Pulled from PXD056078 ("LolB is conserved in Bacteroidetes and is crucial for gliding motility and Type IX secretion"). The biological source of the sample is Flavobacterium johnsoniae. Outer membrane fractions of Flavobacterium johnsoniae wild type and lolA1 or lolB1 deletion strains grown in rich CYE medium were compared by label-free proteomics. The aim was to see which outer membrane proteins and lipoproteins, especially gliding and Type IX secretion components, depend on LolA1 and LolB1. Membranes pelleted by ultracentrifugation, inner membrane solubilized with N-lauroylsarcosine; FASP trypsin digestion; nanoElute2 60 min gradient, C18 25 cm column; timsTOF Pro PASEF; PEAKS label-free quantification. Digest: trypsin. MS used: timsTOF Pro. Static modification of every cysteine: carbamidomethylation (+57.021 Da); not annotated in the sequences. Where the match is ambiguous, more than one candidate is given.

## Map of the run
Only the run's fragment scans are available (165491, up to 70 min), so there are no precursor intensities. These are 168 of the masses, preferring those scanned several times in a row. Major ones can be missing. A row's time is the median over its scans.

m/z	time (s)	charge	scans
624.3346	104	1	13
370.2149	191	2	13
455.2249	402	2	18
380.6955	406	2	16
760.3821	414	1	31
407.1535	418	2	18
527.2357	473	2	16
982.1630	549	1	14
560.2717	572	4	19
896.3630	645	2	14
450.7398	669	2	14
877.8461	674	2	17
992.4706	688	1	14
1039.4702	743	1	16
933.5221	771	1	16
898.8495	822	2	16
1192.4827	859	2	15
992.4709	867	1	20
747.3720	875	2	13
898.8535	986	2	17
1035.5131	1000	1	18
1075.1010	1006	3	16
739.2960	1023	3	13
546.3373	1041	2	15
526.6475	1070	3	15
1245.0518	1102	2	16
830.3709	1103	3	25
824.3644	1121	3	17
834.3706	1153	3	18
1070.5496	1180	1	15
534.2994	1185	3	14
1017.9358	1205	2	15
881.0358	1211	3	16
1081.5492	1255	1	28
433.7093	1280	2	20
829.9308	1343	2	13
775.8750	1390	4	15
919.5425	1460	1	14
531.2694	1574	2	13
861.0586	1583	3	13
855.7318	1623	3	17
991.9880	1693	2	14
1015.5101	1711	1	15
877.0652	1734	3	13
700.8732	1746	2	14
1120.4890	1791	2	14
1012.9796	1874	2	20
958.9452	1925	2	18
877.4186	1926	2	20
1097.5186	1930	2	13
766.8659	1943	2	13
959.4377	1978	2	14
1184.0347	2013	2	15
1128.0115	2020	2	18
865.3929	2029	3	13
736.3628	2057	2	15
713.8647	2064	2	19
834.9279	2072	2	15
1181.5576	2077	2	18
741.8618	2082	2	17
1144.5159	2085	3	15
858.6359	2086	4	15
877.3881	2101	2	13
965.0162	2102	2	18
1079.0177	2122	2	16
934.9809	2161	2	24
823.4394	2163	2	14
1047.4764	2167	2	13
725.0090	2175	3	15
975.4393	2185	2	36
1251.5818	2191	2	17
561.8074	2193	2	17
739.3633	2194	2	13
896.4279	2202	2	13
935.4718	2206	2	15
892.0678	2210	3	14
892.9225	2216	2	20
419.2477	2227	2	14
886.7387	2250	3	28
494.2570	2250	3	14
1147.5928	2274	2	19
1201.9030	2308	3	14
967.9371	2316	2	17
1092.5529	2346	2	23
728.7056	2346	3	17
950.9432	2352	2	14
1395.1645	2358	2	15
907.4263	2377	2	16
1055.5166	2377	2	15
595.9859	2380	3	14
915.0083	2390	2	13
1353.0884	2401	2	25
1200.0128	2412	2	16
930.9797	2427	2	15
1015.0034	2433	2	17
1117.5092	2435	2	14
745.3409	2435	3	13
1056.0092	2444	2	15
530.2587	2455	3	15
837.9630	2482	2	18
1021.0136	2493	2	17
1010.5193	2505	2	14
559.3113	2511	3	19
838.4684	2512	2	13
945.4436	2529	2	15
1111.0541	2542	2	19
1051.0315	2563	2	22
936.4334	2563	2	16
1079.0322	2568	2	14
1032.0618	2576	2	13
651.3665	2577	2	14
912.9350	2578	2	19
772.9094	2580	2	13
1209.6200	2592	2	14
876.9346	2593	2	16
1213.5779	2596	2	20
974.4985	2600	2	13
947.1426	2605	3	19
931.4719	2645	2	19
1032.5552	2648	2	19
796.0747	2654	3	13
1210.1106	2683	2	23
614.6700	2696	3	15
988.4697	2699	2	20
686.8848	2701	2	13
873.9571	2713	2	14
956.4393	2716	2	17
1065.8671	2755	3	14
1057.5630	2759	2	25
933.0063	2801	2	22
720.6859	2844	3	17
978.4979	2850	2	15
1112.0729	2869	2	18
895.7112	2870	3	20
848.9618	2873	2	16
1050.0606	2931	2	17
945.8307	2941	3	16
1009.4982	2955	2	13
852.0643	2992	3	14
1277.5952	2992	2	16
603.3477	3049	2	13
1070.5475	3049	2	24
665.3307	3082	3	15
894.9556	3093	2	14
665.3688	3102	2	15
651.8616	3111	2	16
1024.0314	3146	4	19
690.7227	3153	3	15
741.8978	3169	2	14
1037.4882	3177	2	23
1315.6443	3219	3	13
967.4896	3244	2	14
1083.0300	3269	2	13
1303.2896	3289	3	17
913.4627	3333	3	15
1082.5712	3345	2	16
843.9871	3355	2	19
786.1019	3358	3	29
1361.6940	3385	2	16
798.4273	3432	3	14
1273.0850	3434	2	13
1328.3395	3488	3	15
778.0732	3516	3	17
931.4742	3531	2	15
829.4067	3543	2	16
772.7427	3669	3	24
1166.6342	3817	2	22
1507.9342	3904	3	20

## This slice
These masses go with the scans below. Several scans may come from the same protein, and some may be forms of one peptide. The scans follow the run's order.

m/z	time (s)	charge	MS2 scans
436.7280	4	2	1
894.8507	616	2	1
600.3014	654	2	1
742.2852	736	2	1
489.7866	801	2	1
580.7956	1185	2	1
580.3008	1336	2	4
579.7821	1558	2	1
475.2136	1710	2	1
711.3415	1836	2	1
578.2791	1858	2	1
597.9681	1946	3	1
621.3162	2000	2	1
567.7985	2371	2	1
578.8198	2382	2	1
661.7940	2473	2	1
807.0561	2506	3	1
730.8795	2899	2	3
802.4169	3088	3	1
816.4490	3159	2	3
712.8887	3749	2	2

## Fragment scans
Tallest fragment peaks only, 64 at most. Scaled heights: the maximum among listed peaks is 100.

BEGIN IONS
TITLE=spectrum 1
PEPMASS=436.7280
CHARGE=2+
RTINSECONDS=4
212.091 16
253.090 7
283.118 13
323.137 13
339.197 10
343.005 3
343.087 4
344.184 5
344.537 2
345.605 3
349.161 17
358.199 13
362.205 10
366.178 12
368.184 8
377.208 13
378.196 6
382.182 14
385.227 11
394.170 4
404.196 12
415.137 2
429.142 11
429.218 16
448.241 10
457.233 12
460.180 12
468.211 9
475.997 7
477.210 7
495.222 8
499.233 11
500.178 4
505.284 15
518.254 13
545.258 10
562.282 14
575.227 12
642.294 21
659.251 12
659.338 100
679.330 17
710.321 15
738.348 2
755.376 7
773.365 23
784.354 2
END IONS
Peak annotations:
- 377.208: y3
- 448.241: y4
- 562.282: y5
- 659.338: y6
- 773.365: y7
- 545.258: y5-NH3
- 755.376: y7-H2O
Likeliest peptide: VNPNATEK [99%]
From: DNA ligase (ligA, A5FE87)

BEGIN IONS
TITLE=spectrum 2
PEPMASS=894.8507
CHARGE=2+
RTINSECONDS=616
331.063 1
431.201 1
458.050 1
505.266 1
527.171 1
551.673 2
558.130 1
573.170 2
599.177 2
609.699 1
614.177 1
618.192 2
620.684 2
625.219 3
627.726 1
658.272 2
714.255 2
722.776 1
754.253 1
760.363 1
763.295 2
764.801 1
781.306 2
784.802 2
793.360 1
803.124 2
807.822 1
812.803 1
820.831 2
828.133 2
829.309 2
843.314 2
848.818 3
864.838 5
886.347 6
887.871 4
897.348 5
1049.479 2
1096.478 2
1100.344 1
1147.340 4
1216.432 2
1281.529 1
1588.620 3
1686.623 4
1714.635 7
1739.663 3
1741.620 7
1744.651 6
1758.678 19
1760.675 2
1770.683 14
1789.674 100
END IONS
Peak annotations: none
Likeliest peptide: none found

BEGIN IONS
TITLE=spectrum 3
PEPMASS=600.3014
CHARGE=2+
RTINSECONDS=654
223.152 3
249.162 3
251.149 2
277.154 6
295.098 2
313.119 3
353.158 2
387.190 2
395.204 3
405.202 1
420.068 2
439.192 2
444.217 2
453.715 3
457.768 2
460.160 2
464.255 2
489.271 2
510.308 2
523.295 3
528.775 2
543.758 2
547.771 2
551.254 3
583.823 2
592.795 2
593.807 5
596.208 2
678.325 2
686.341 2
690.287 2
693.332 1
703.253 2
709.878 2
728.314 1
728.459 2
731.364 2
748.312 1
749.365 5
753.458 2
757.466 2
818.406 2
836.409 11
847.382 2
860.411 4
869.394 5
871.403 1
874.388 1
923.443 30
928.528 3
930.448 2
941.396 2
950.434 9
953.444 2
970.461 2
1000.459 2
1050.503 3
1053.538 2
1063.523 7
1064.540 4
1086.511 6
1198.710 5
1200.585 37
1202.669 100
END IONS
Peak annotations:
- 836.409: y9
- 923.443: y10
- 1086.511: y11
- 543.758: y11^2
- 277.154: b2
- 693.332: b7
- 489.271: y5-H2O
- 731.364: y8-H2O
- 818.406: y9-H2O
- 453.715: y10-NH3^2
- 847.382: b9-H2O
- 249.162: a2
Likeliest peptide: IYSSGANATSTK [90%]
From: Hypothetical lipoprotein (Fjoh_2216, A5FHS5)

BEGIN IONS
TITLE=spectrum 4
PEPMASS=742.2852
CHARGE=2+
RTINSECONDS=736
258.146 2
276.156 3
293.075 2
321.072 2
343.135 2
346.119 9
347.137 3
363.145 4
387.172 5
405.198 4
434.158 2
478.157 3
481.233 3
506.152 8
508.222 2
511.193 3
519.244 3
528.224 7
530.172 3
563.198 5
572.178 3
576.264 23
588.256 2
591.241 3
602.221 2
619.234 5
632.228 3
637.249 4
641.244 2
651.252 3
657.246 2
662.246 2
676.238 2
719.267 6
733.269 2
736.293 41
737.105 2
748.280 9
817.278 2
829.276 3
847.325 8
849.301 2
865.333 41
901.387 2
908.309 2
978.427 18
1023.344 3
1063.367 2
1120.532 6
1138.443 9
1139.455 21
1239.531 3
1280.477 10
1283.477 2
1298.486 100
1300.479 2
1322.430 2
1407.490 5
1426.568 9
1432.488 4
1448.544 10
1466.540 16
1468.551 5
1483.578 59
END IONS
Peak annotations:
- 276.156: y2
- 405.198: y3
- 519.244: y4
- 576.264: y5
- 736.293: y6
- 865.333: y7
- 978.427: y8
- 1138.443: y9
- 1298.486: y10
- 1426.568: y11
- 346.119: b3
- 506.152: b4
- 619.234: b5
- 748.280: b6
- 908.309: b7
- 258.146: y2-H2O
- 719.267: y6-NH3
- 847.325: y7-H2O
- 1280.477: y10-H2O
- 478.157: a4
- 591.241: a5
- 733.269: precursor-H2O^2
- 293.075: CC-CO internal
- 321.072: CC internal
- 563.198: CCLE internal
Likeliest peptide: GQCCLECGNEEK [99%]
From: DUF6985 domain-containing protein (Fjoh_4150, A5FCA2)

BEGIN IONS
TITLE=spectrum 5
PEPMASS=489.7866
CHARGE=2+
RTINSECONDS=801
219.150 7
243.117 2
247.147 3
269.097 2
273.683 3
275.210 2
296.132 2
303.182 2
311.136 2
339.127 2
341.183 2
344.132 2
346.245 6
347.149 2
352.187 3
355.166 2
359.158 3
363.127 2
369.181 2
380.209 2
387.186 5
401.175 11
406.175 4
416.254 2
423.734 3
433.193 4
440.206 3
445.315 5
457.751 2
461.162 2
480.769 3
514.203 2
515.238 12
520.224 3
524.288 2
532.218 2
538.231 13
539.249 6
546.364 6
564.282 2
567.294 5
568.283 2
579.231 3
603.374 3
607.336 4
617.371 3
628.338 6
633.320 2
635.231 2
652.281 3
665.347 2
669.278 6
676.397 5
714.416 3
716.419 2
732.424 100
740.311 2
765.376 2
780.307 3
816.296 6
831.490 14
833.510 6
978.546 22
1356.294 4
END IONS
Peak annotations:
- 275.210: y2
- 346.245: y3
- 445.315: y4
- 546.364: y5
- 273.683: y5^2
- 732.424: y7
- 831.490: y8
- 416.254: y8^2
- 247.147: b2
- 633.320: b6
- 714.416: y7-H2O
- 219.150: a2
- 387.186: VGET internal
Likeliest peptide: FVGETVAKK [99%]
From: DNA ligase (ligA, A5FE87)

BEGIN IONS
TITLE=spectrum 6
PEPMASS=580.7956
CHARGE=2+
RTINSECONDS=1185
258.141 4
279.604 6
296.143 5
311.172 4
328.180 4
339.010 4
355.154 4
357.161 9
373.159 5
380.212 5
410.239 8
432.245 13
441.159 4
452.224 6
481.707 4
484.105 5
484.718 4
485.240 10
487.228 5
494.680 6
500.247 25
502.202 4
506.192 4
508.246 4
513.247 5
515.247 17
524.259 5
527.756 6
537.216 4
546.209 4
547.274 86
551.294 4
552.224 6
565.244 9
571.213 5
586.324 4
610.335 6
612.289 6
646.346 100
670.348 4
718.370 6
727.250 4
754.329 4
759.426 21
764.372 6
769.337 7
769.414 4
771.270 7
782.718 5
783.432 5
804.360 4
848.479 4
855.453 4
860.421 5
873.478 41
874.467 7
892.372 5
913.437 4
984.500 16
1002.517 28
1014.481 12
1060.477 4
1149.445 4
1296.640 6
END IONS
Peak annotations:
- 432.245: y4
- 547.274: y5
- 646.346: y6
- 759.426: y7
- 380.212: y7^2
- 873.478: y8
- 1002.517: y9
- 515.247: b5
- 1014.481: b10
- 258.141: y2-H2O
- 855.453: y8-H2O
- 984.500: y9-H2O
- 769.337: b8-NH3
Likeliest peptide: SAENLVN[Deamidated]GVEK [99%]
From: DNA ligase (ligA, A5FE87)

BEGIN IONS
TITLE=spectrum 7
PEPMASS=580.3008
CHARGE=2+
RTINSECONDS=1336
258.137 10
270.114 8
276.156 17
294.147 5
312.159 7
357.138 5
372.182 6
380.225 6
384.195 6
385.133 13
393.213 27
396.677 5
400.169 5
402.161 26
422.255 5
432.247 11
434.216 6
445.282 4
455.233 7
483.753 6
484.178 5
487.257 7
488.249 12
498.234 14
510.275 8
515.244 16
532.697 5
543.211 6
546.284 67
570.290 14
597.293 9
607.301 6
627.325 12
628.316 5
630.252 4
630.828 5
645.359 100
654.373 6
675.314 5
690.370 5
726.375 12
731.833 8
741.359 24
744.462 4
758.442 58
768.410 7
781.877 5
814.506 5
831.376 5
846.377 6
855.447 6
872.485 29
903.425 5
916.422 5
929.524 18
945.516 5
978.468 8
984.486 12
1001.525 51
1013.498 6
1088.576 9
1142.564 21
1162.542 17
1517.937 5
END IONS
Against scan 6, this peptide measures about 0.99 Da lighter. Recurring here: that scan's b5 and y4. Shifted by that mass: that scan's b10 to 1013.498, y5 to 546.284, y6 to 645.359, y7 to 758.442, y8 to 872.485.
Peak annotations:
- 276.156: y2
- 432.247: y4
- 546.284: y5
- 645.359: y6
- 758.442: y7
- 872.485: y8
- 1001.525: y9
- 402.161: b4
- 515.244: b5
- 1013.498: b10
- 855.447: y8-NH3
- 984.486: y9-NH3
- 385.133: b4-NH3
- 597.293: b6-NH3
Likeliest peptide: SAENLVNGVEK [99%]
From: DNA ligase (ligA, A5FE87)

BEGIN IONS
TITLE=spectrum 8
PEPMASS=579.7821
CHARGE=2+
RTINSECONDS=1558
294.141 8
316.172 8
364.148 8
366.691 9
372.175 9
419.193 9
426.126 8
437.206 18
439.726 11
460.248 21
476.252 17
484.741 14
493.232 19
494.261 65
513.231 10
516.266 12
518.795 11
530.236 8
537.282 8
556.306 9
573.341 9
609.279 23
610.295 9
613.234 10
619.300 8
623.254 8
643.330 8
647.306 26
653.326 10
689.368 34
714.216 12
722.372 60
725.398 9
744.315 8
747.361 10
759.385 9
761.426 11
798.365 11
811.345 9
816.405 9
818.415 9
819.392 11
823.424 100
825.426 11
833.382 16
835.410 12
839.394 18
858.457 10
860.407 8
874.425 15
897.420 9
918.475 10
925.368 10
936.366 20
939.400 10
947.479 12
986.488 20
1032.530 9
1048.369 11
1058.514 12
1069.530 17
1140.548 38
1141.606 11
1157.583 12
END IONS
Peak annotations:
- 494.261: y4
- 609.279: y5
- 722.372: y6
- 823.424: y7
- 986.488: y8
- 437.206: b4
- 476.252: y4-H2O
- 484.741: y8-H2O^2
- 1069.530: y9-H2O
- 419.193: b4-H2O
- 647.306: b6-H2O
- 493.232: YTID internal
Likeliest peptide: ATYTIDPYSK [90%]
From: Hypothetical lipoprotein (Fjoh_2216, A5FHS5)

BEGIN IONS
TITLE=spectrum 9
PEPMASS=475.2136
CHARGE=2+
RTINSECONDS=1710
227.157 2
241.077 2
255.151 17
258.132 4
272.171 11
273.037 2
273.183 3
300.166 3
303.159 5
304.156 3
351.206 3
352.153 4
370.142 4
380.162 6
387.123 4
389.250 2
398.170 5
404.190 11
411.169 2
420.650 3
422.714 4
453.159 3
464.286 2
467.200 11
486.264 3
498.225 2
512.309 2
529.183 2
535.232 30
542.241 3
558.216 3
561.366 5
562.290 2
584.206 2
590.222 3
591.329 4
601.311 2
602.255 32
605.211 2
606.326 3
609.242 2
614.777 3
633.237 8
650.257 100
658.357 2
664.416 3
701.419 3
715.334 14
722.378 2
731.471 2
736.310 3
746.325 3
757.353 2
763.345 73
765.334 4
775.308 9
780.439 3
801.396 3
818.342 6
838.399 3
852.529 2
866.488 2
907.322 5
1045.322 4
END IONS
Peak annotations:
- 404.190: y3
- 535.232: y4
- 650.257: y5
- 763.345: y6
- 300.166: b2
- 775.308: b6
- 633.237: y5-NH3
- 746.325: y6-NH3
- 272.171: a2
Likeliest peptide: WLDMNDR [99%]
From: DUF6985 domain-containing protein (Fjoh_4150, A5FCA2)

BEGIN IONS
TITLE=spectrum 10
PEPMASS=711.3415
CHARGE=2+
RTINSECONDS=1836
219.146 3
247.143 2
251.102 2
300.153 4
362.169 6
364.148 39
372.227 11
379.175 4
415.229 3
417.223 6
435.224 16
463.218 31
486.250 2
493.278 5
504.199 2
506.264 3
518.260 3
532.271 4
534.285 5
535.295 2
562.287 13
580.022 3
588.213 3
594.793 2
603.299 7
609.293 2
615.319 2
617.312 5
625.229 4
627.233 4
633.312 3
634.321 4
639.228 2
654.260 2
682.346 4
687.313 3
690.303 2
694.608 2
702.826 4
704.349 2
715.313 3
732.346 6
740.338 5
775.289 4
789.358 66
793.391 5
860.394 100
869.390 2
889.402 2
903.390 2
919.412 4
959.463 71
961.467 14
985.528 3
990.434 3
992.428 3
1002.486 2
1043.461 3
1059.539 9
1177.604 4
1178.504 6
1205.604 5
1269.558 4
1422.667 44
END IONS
Peak annotations:
- 372.227: y4
- 617.312: y6
- 732.346: y7
- 789.358: y8
- 860.394: y9
- 959.463: y10
- 1205.604: y12
- 603.299: y12^2
- 364.148: b3
- 463.218: b4
- 562.287: b5
- 633.312: b6
- 919.412: b9
- 715.313: y7-NH3
- 594.793: y12-NH3^2
- 615.319: b6-H2O
- 435.224: a4
- 702.826: precursor-NH3^2
- 247.143: FV internal
- 362.169: DFV internal
Likeliest peptide: TDFVVAGDNMGPAK [99%]
From: DNA ligase (ligA, A5FE87)

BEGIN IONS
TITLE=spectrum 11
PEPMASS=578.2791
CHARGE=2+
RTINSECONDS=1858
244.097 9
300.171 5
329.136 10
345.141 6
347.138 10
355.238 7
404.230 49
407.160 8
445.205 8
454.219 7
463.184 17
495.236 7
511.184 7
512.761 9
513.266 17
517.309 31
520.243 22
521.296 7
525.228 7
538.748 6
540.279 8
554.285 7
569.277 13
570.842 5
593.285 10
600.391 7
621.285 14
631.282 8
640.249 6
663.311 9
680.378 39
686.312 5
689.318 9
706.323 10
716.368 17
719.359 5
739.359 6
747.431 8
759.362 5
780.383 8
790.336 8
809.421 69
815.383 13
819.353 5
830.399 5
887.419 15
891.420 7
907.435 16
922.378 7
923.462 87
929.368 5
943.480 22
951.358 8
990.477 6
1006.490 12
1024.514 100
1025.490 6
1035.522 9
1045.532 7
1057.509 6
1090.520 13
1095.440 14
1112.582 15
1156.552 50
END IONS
Peak annotations:
- 404.230: y3
- 517.309: y4
- 680.378: y5
- 809.421: y6
- 923.462: y7
- 1024.514: y8
- 512.761: y8^2
- 347.138: b3
- 1006.490: y8-H2O
- 569.277: precursor-H2O^2
- 300.171: IW internal
- 345.141: TNE internal
- 407.160: NEY internal
- 520.243: NEYI internal
Likeliest peptide: MTNEYIWAK [99%]
From: DUF6985 domain-containing protein (Fjoh_4150, A5FCA2)

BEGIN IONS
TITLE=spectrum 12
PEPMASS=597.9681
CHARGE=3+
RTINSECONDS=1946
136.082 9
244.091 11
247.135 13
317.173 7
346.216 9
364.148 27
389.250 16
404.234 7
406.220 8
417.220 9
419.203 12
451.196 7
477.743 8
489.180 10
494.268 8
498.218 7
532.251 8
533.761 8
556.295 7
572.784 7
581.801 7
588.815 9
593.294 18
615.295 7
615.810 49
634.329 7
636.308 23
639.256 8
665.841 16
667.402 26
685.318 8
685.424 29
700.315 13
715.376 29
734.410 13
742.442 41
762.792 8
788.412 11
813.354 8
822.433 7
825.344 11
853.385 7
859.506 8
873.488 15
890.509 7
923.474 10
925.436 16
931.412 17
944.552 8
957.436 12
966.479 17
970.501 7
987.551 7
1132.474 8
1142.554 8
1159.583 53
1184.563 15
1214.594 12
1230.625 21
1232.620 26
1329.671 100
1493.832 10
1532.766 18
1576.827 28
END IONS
Relative to scan 10, this peptide measures about 370.21 Da heavier. Shared peaks include scan 10's b3. Moved by the same mass, divided by the ion's charge: that scan's y4 to 742.442 (y7 here), y8 to 1159.583 (y11 here), y9 to 1230.625 (y12 here), y10 to 1329.671 (y13 here), y12^2 to 788.412 (y15^2 here).
Peak annotations:
- 685.424: y6
- 742.442: y7
- 873.488: y8
- 494.268: y9^2
- 1159.583: y11
- 1230.625: y12
- 615.810: y12^2
- 1329.671: y13
- 788.412: y15^2
- 364.148: b3
- 667.402: y6-H2O
- 970.501: y9-NH3
- 1142.554: y11-NH3
- 244.091: AGD internal
Likeliest peptide: TDFVVAGDNMGPAKLEK [99%]
From: DNA ligase (ligA, A5FE87)

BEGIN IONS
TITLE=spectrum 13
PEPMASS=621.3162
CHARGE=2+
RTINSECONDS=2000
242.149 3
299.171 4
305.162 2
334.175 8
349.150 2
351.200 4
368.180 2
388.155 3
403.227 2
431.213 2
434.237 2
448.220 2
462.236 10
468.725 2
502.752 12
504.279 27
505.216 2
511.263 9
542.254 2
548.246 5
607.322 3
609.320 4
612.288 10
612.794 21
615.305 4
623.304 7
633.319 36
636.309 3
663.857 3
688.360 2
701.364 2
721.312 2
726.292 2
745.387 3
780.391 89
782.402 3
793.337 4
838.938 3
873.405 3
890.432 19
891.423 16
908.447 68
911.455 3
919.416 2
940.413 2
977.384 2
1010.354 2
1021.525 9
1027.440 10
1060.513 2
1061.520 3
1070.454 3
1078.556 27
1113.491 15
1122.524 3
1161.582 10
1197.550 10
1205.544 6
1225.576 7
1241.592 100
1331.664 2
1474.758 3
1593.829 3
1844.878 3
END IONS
Peak annotations:
- 403.227: y3
- 504.279: y4
- 633.319: y5
- 780.391: y6
- 908.447: y7
- 1021.525: y8
- 511.263: y8^2
- 1078.556: y9
- 334.175: b3
- 462.236: b4
- 615.305: y5-H2O
- 890.432: y7-H2O
- 891.423: y7-NH3
- 502.752: y8-NH3^2
- 1061.520: y9-NH3
- 721.312: b6-NH3
- 434.237: a4
- 612.794: precursor-NH3^2
- 242.149: IQ internal
- 299.171: GIQ internal
Likeliest peptide: YGIQFETVER [99%]
From: DNA ligase (ligA, A5FE87)

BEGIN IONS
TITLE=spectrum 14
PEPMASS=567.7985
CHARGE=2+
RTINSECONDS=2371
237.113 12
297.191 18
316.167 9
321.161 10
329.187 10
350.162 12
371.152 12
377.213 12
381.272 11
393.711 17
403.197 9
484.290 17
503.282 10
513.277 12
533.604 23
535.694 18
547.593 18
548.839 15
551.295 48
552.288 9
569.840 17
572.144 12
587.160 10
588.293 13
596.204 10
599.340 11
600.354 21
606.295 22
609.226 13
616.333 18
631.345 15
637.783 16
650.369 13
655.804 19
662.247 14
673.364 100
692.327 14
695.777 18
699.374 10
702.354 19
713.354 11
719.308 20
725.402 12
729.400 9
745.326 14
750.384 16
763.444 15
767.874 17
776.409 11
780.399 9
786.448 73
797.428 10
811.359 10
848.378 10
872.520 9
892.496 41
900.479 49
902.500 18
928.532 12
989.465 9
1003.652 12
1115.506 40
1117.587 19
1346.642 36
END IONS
Peak annotations:
- 616.333: y5
- 673.364: y6
- 786.448: y7
- 900.479: y8
- 484.290: y4-NH3
- 321.161: a3
Likeliest peptide: SFNLGDLNVR [90%]
From: Hypothetical lipoprotein (Fjoh_2216, A5FHS5)

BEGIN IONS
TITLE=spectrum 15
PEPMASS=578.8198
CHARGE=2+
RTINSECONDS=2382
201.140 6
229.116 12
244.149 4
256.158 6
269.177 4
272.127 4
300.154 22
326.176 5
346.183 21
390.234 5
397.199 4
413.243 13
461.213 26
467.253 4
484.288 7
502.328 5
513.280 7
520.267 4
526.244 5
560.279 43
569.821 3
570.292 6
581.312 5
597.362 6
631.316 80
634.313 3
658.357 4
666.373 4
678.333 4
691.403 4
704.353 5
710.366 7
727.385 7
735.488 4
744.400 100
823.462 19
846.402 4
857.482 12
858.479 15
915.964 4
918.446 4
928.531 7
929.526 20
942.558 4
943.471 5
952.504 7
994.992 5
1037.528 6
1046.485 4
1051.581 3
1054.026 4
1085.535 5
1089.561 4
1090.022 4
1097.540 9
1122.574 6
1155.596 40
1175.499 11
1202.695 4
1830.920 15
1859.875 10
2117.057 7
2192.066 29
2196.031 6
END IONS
Peak annotations:
- 346.183: y3
- 461.213: y4
- 560.279: y5
- 631.316: y6
- 744.400: y7
- 857.482: y8
- 928.531: y9
- 229.116: b2
- 300.154: b3
- 413.243: b4
- 597.362: b6
- 272.127: y5-NH3^2
- 727.385: y7-NH3
- 569.821: precursor-H2O^2
Likeliest peptide: DLAILAVDGNR [99%]
From: Hypothetical lipoprotein (Fjoh_2216, A5FHS5)

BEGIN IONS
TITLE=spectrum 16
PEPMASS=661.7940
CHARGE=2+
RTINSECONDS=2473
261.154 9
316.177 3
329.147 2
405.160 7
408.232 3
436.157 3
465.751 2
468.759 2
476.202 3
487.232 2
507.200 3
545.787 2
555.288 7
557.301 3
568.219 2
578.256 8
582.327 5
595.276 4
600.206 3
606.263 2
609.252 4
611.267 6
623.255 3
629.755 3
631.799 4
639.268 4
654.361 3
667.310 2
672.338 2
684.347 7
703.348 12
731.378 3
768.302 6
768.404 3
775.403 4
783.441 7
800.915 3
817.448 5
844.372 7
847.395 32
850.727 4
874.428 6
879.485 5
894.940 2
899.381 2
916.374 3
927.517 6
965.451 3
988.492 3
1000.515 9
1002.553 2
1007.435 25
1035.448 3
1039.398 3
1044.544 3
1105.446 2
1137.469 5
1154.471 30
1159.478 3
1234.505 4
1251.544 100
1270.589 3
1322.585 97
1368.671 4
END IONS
Peak annotations:
- 261.154: y2
- 408.232: y3
- 555.288: y4
- 684.347: y5
- 847.395: y6
- 1007.435: y7
- 1251.544: y9
- 476.202: b4
- 639.268: b5
- 768.302: b6
- 667.310: y5-NH3
- 1137.469: y8-NH3
- 1234.505: y9-NH3
- 1159.478: b9-NH3
- 611.267: a5
- 1322.585: precursor
- 405.160: PFC internal
Likeliest peptide: APFCYEFFNK [99%]
From: DUF6985 domain-containing protein (Fjoh_4150, A5FCA2)

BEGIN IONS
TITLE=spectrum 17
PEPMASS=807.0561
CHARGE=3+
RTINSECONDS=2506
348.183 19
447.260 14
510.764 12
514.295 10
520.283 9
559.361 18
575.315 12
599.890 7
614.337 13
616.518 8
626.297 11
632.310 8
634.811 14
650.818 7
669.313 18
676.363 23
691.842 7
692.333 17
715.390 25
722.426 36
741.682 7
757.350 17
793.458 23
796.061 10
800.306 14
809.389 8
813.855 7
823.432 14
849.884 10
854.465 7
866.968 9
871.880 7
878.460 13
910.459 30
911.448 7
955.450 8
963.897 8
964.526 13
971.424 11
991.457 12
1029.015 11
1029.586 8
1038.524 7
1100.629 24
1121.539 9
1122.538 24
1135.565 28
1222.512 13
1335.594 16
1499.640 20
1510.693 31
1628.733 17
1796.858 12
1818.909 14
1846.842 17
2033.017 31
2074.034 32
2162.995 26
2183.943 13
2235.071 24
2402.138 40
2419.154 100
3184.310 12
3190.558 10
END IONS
Peak annotations:
- 559.361: y5
- 722.426: y6
- 793.458: y7
- 2033.017: y17
- 1222.512: b10
- 1335.594: b11
Likeliest peptide: WAEADDEKYNIYQAYIITGR [90%]
From: DUF6985 domain-containing protein (Fjoh_4150, A5FCA2)
Likely interfering peptide: RGWLTTYQDFNQSFTQVSNK, charge 3, m/z 807.39; its peaks: y4 447.260, b6 715.390, y7 823.432, b7 878.460, y9 1038.524

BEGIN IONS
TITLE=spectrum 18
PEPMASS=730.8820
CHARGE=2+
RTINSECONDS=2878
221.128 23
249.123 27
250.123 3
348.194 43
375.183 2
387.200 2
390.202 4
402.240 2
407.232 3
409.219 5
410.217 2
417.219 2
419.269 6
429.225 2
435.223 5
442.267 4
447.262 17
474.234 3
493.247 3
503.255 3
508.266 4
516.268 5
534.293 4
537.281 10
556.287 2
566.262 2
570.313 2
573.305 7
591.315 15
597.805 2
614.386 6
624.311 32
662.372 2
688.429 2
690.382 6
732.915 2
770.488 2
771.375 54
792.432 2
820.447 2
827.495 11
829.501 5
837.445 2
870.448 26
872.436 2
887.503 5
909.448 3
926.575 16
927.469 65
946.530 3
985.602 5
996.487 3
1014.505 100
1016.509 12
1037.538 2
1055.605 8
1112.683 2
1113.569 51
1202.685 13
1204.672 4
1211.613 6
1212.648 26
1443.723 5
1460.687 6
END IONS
Peak annotations:
- 409.219: y3
- 537.281: y4
- 624.311: y5
- 771.375: y6
- 870.448: y7
- 927.469: y8
- 1014.505: y9
- 1113.569: y10
- 1212.648: y11
- 249.123: b2
- 348.194: b3
- 447.262: b4
- 534.293: b5
- 591.315: b6
- 690.382: b7
- 837.445: b8
- 909.448: y8-H2O
- 996.487: y9-H2O
- 573.305: b6-H2O
- 221.128: a2
- 419.269: a4
Likeliest peptide: TFVVSGVFSQFSR [99%]
From: DNA ligase (ligA, A5FE87)

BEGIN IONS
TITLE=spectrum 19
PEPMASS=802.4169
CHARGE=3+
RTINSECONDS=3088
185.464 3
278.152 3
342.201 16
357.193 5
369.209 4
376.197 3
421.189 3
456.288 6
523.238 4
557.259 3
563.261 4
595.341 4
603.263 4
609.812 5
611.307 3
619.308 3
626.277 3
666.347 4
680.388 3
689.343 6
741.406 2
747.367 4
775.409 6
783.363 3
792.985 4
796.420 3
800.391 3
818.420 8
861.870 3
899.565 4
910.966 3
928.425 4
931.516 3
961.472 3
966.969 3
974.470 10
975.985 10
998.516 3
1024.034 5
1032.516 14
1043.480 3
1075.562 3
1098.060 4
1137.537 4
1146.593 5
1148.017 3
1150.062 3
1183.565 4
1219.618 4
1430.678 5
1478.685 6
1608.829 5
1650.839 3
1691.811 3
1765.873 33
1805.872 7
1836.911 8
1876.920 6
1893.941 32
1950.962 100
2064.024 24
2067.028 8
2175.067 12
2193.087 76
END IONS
Peak annotations:
- 747.367: y6
- 609.812: y10^2
- 666.347: y11^2
- 775.409: y13^2
- 1650.839: y14
- 1765.873: y15
- 1836.911: y16
- 1893.941: y17
- 1950.962: y18
- 975.985: y18^2
- 2064.024: y19
- 1032.516: y19^2
- 2193.087: y20
- 1146.593: y21^2
- 342.201: b3
- 800.391: y7-H2O
- 1876.920: y17-NH3
- 966.969: y18-H2O^2
- 2175.067: y20-H2O
- 796.420: precursor-H2O^3
Likeliest peptide: IVEIGGADTAFLTWIAEKDNNK [99%]
From: DUF6985 domain-containing protein (Fjoh_4150, A5FCA2)

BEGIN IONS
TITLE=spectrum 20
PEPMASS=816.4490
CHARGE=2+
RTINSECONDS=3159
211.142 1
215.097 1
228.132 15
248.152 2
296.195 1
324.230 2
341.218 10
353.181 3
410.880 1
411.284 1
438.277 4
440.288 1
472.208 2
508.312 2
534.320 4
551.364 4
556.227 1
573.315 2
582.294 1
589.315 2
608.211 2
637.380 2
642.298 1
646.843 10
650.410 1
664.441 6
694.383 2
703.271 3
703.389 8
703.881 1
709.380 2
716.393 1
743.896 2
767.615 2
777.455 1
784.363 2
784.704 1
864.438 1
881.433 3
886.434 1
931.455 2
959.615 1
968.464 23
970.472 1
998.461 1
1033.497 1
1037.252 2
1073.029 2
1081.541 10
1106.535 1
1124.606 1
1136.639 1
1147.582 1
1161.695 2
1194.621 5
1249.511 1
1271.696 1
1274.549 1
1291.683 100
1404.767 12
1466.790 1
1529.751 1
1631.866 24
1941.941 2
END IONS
Peak annotations:
- 508.312: y4
- 881.433: y7
- 968.464: y8
- 1081.541: y9
- 1194.621: y10
- 1291.683: y11
- 1404.767: y12
- 228.132: b2
- 341.218: b3
- 438.277: b4
- 551.364: b5
- 664.441: b6
- 694.383: y12-NH3^2
- 534.320: b5-NH3
- 324.230: IPI internal
Likeliest peptide: LNIPILSEDEFITK [99%]
From: DNA ligase (ligA, A5FE87)

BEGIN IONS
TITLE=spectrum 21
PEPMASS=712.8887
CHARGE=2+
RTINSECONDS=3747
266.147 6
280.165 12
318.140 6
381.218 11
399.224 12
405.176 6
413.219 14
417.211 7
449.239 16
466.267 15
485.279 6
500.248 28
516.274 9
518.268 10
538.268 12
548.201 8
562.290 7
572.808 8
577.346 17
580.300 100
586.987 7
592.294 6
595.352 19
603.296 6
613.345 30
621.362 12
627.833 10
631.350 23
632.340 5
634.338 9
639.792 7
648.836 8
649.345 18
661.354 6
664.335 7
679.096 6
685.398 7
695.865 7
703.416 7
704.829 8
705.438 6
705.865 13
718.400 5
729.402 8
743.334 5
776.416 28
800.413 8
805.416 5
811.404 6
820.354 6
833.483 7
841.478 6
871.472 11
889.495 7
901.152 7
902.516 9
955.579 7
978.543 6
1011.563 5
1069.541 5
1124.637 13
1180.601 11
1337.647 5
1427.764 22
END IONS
Peak annotations: none
Likeliest peptide: not identified

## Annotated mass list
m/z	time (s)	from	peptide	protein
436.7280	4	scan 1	VNPNATEK	ligA
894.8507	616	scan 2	no label	-
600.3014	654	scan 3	IYSSGANATSTK	Hypothetical lipoprotein (A5FHS5)
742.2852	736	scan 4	GQCCLECGNEEK	DUF6985 domain-containing protein (A5FCA2)
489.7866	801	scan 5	FVGETVAKK	ligA
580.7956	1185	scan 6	SAENLVN[Deamidated]GVEK	ligA
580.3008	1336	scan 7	SAENLVNGVEK	ligA
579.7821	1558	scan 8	ATYTIDPYSK	Hypothetical lipoprotein (A5FHS5)
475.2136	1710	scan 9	WLDMNDR	DUF6985 domain-containing protein (A5FCA2)
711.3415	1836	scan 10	TDFVVAGDNMGPAK	ligA
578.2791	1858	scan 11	MTNEYIWAK	DUF6985 domain-containing protein (A5FCA2)
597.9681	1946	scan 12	TDFVVAGDNMGPAKLEK	ligA
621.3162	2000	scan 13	YGIQFETVER	ligA
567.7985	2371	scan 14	SFNLGDLNVR	Hypothetical lipoprotein (A5FHS5)
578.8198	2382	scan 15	DLAILAVDGNR	Hypothetical lipoprotein (A5FHS5)
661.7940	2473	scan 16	APFCYEFFNK	DUF6985 domain-containing protein (A5FCA2)
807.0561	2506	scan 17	WAEADDEKYNIYQAYIITGR	DUF6985 domain-containing protein (A5FCA2)
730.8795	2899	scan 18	TFVVSGVFSQFSR	ligA
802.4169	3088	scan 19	IVEIGGADTAFLTWIAEKDNNK	DUF6985 domain-containing protein (A5FCA2)
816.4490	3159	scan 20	LNIPILSEDEFITK	ligA
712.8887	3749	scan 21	no label	-

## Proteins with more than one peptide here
- Scans 1, 5, 6, 7, 10, 12, 13, 18 and 20: 8 peptides of DNA ligase (ligA, A5FE87). These scans cover residues 487-497, 514-522, 574-591, 596-608, 630-646 and 650-663 of its 668 residues.
- Scans 3, 8, 14 and 15: 4 peptides of Hypothetical lipoprotein (Fjoh_2216, A5FHS5). These scans cover residues 136-146, 152-161, 188-199 and 407-416 of its 466 residues.
- Scans 4, 9, 11, 16, 17 and 19: 6 peptides of DUF6985 domain-containing protein (Fjoh_4150, A5FCA2). These scans cover residues 38-66, 74-80, 97-108, 128-137 and 291-312 of its 314 residues.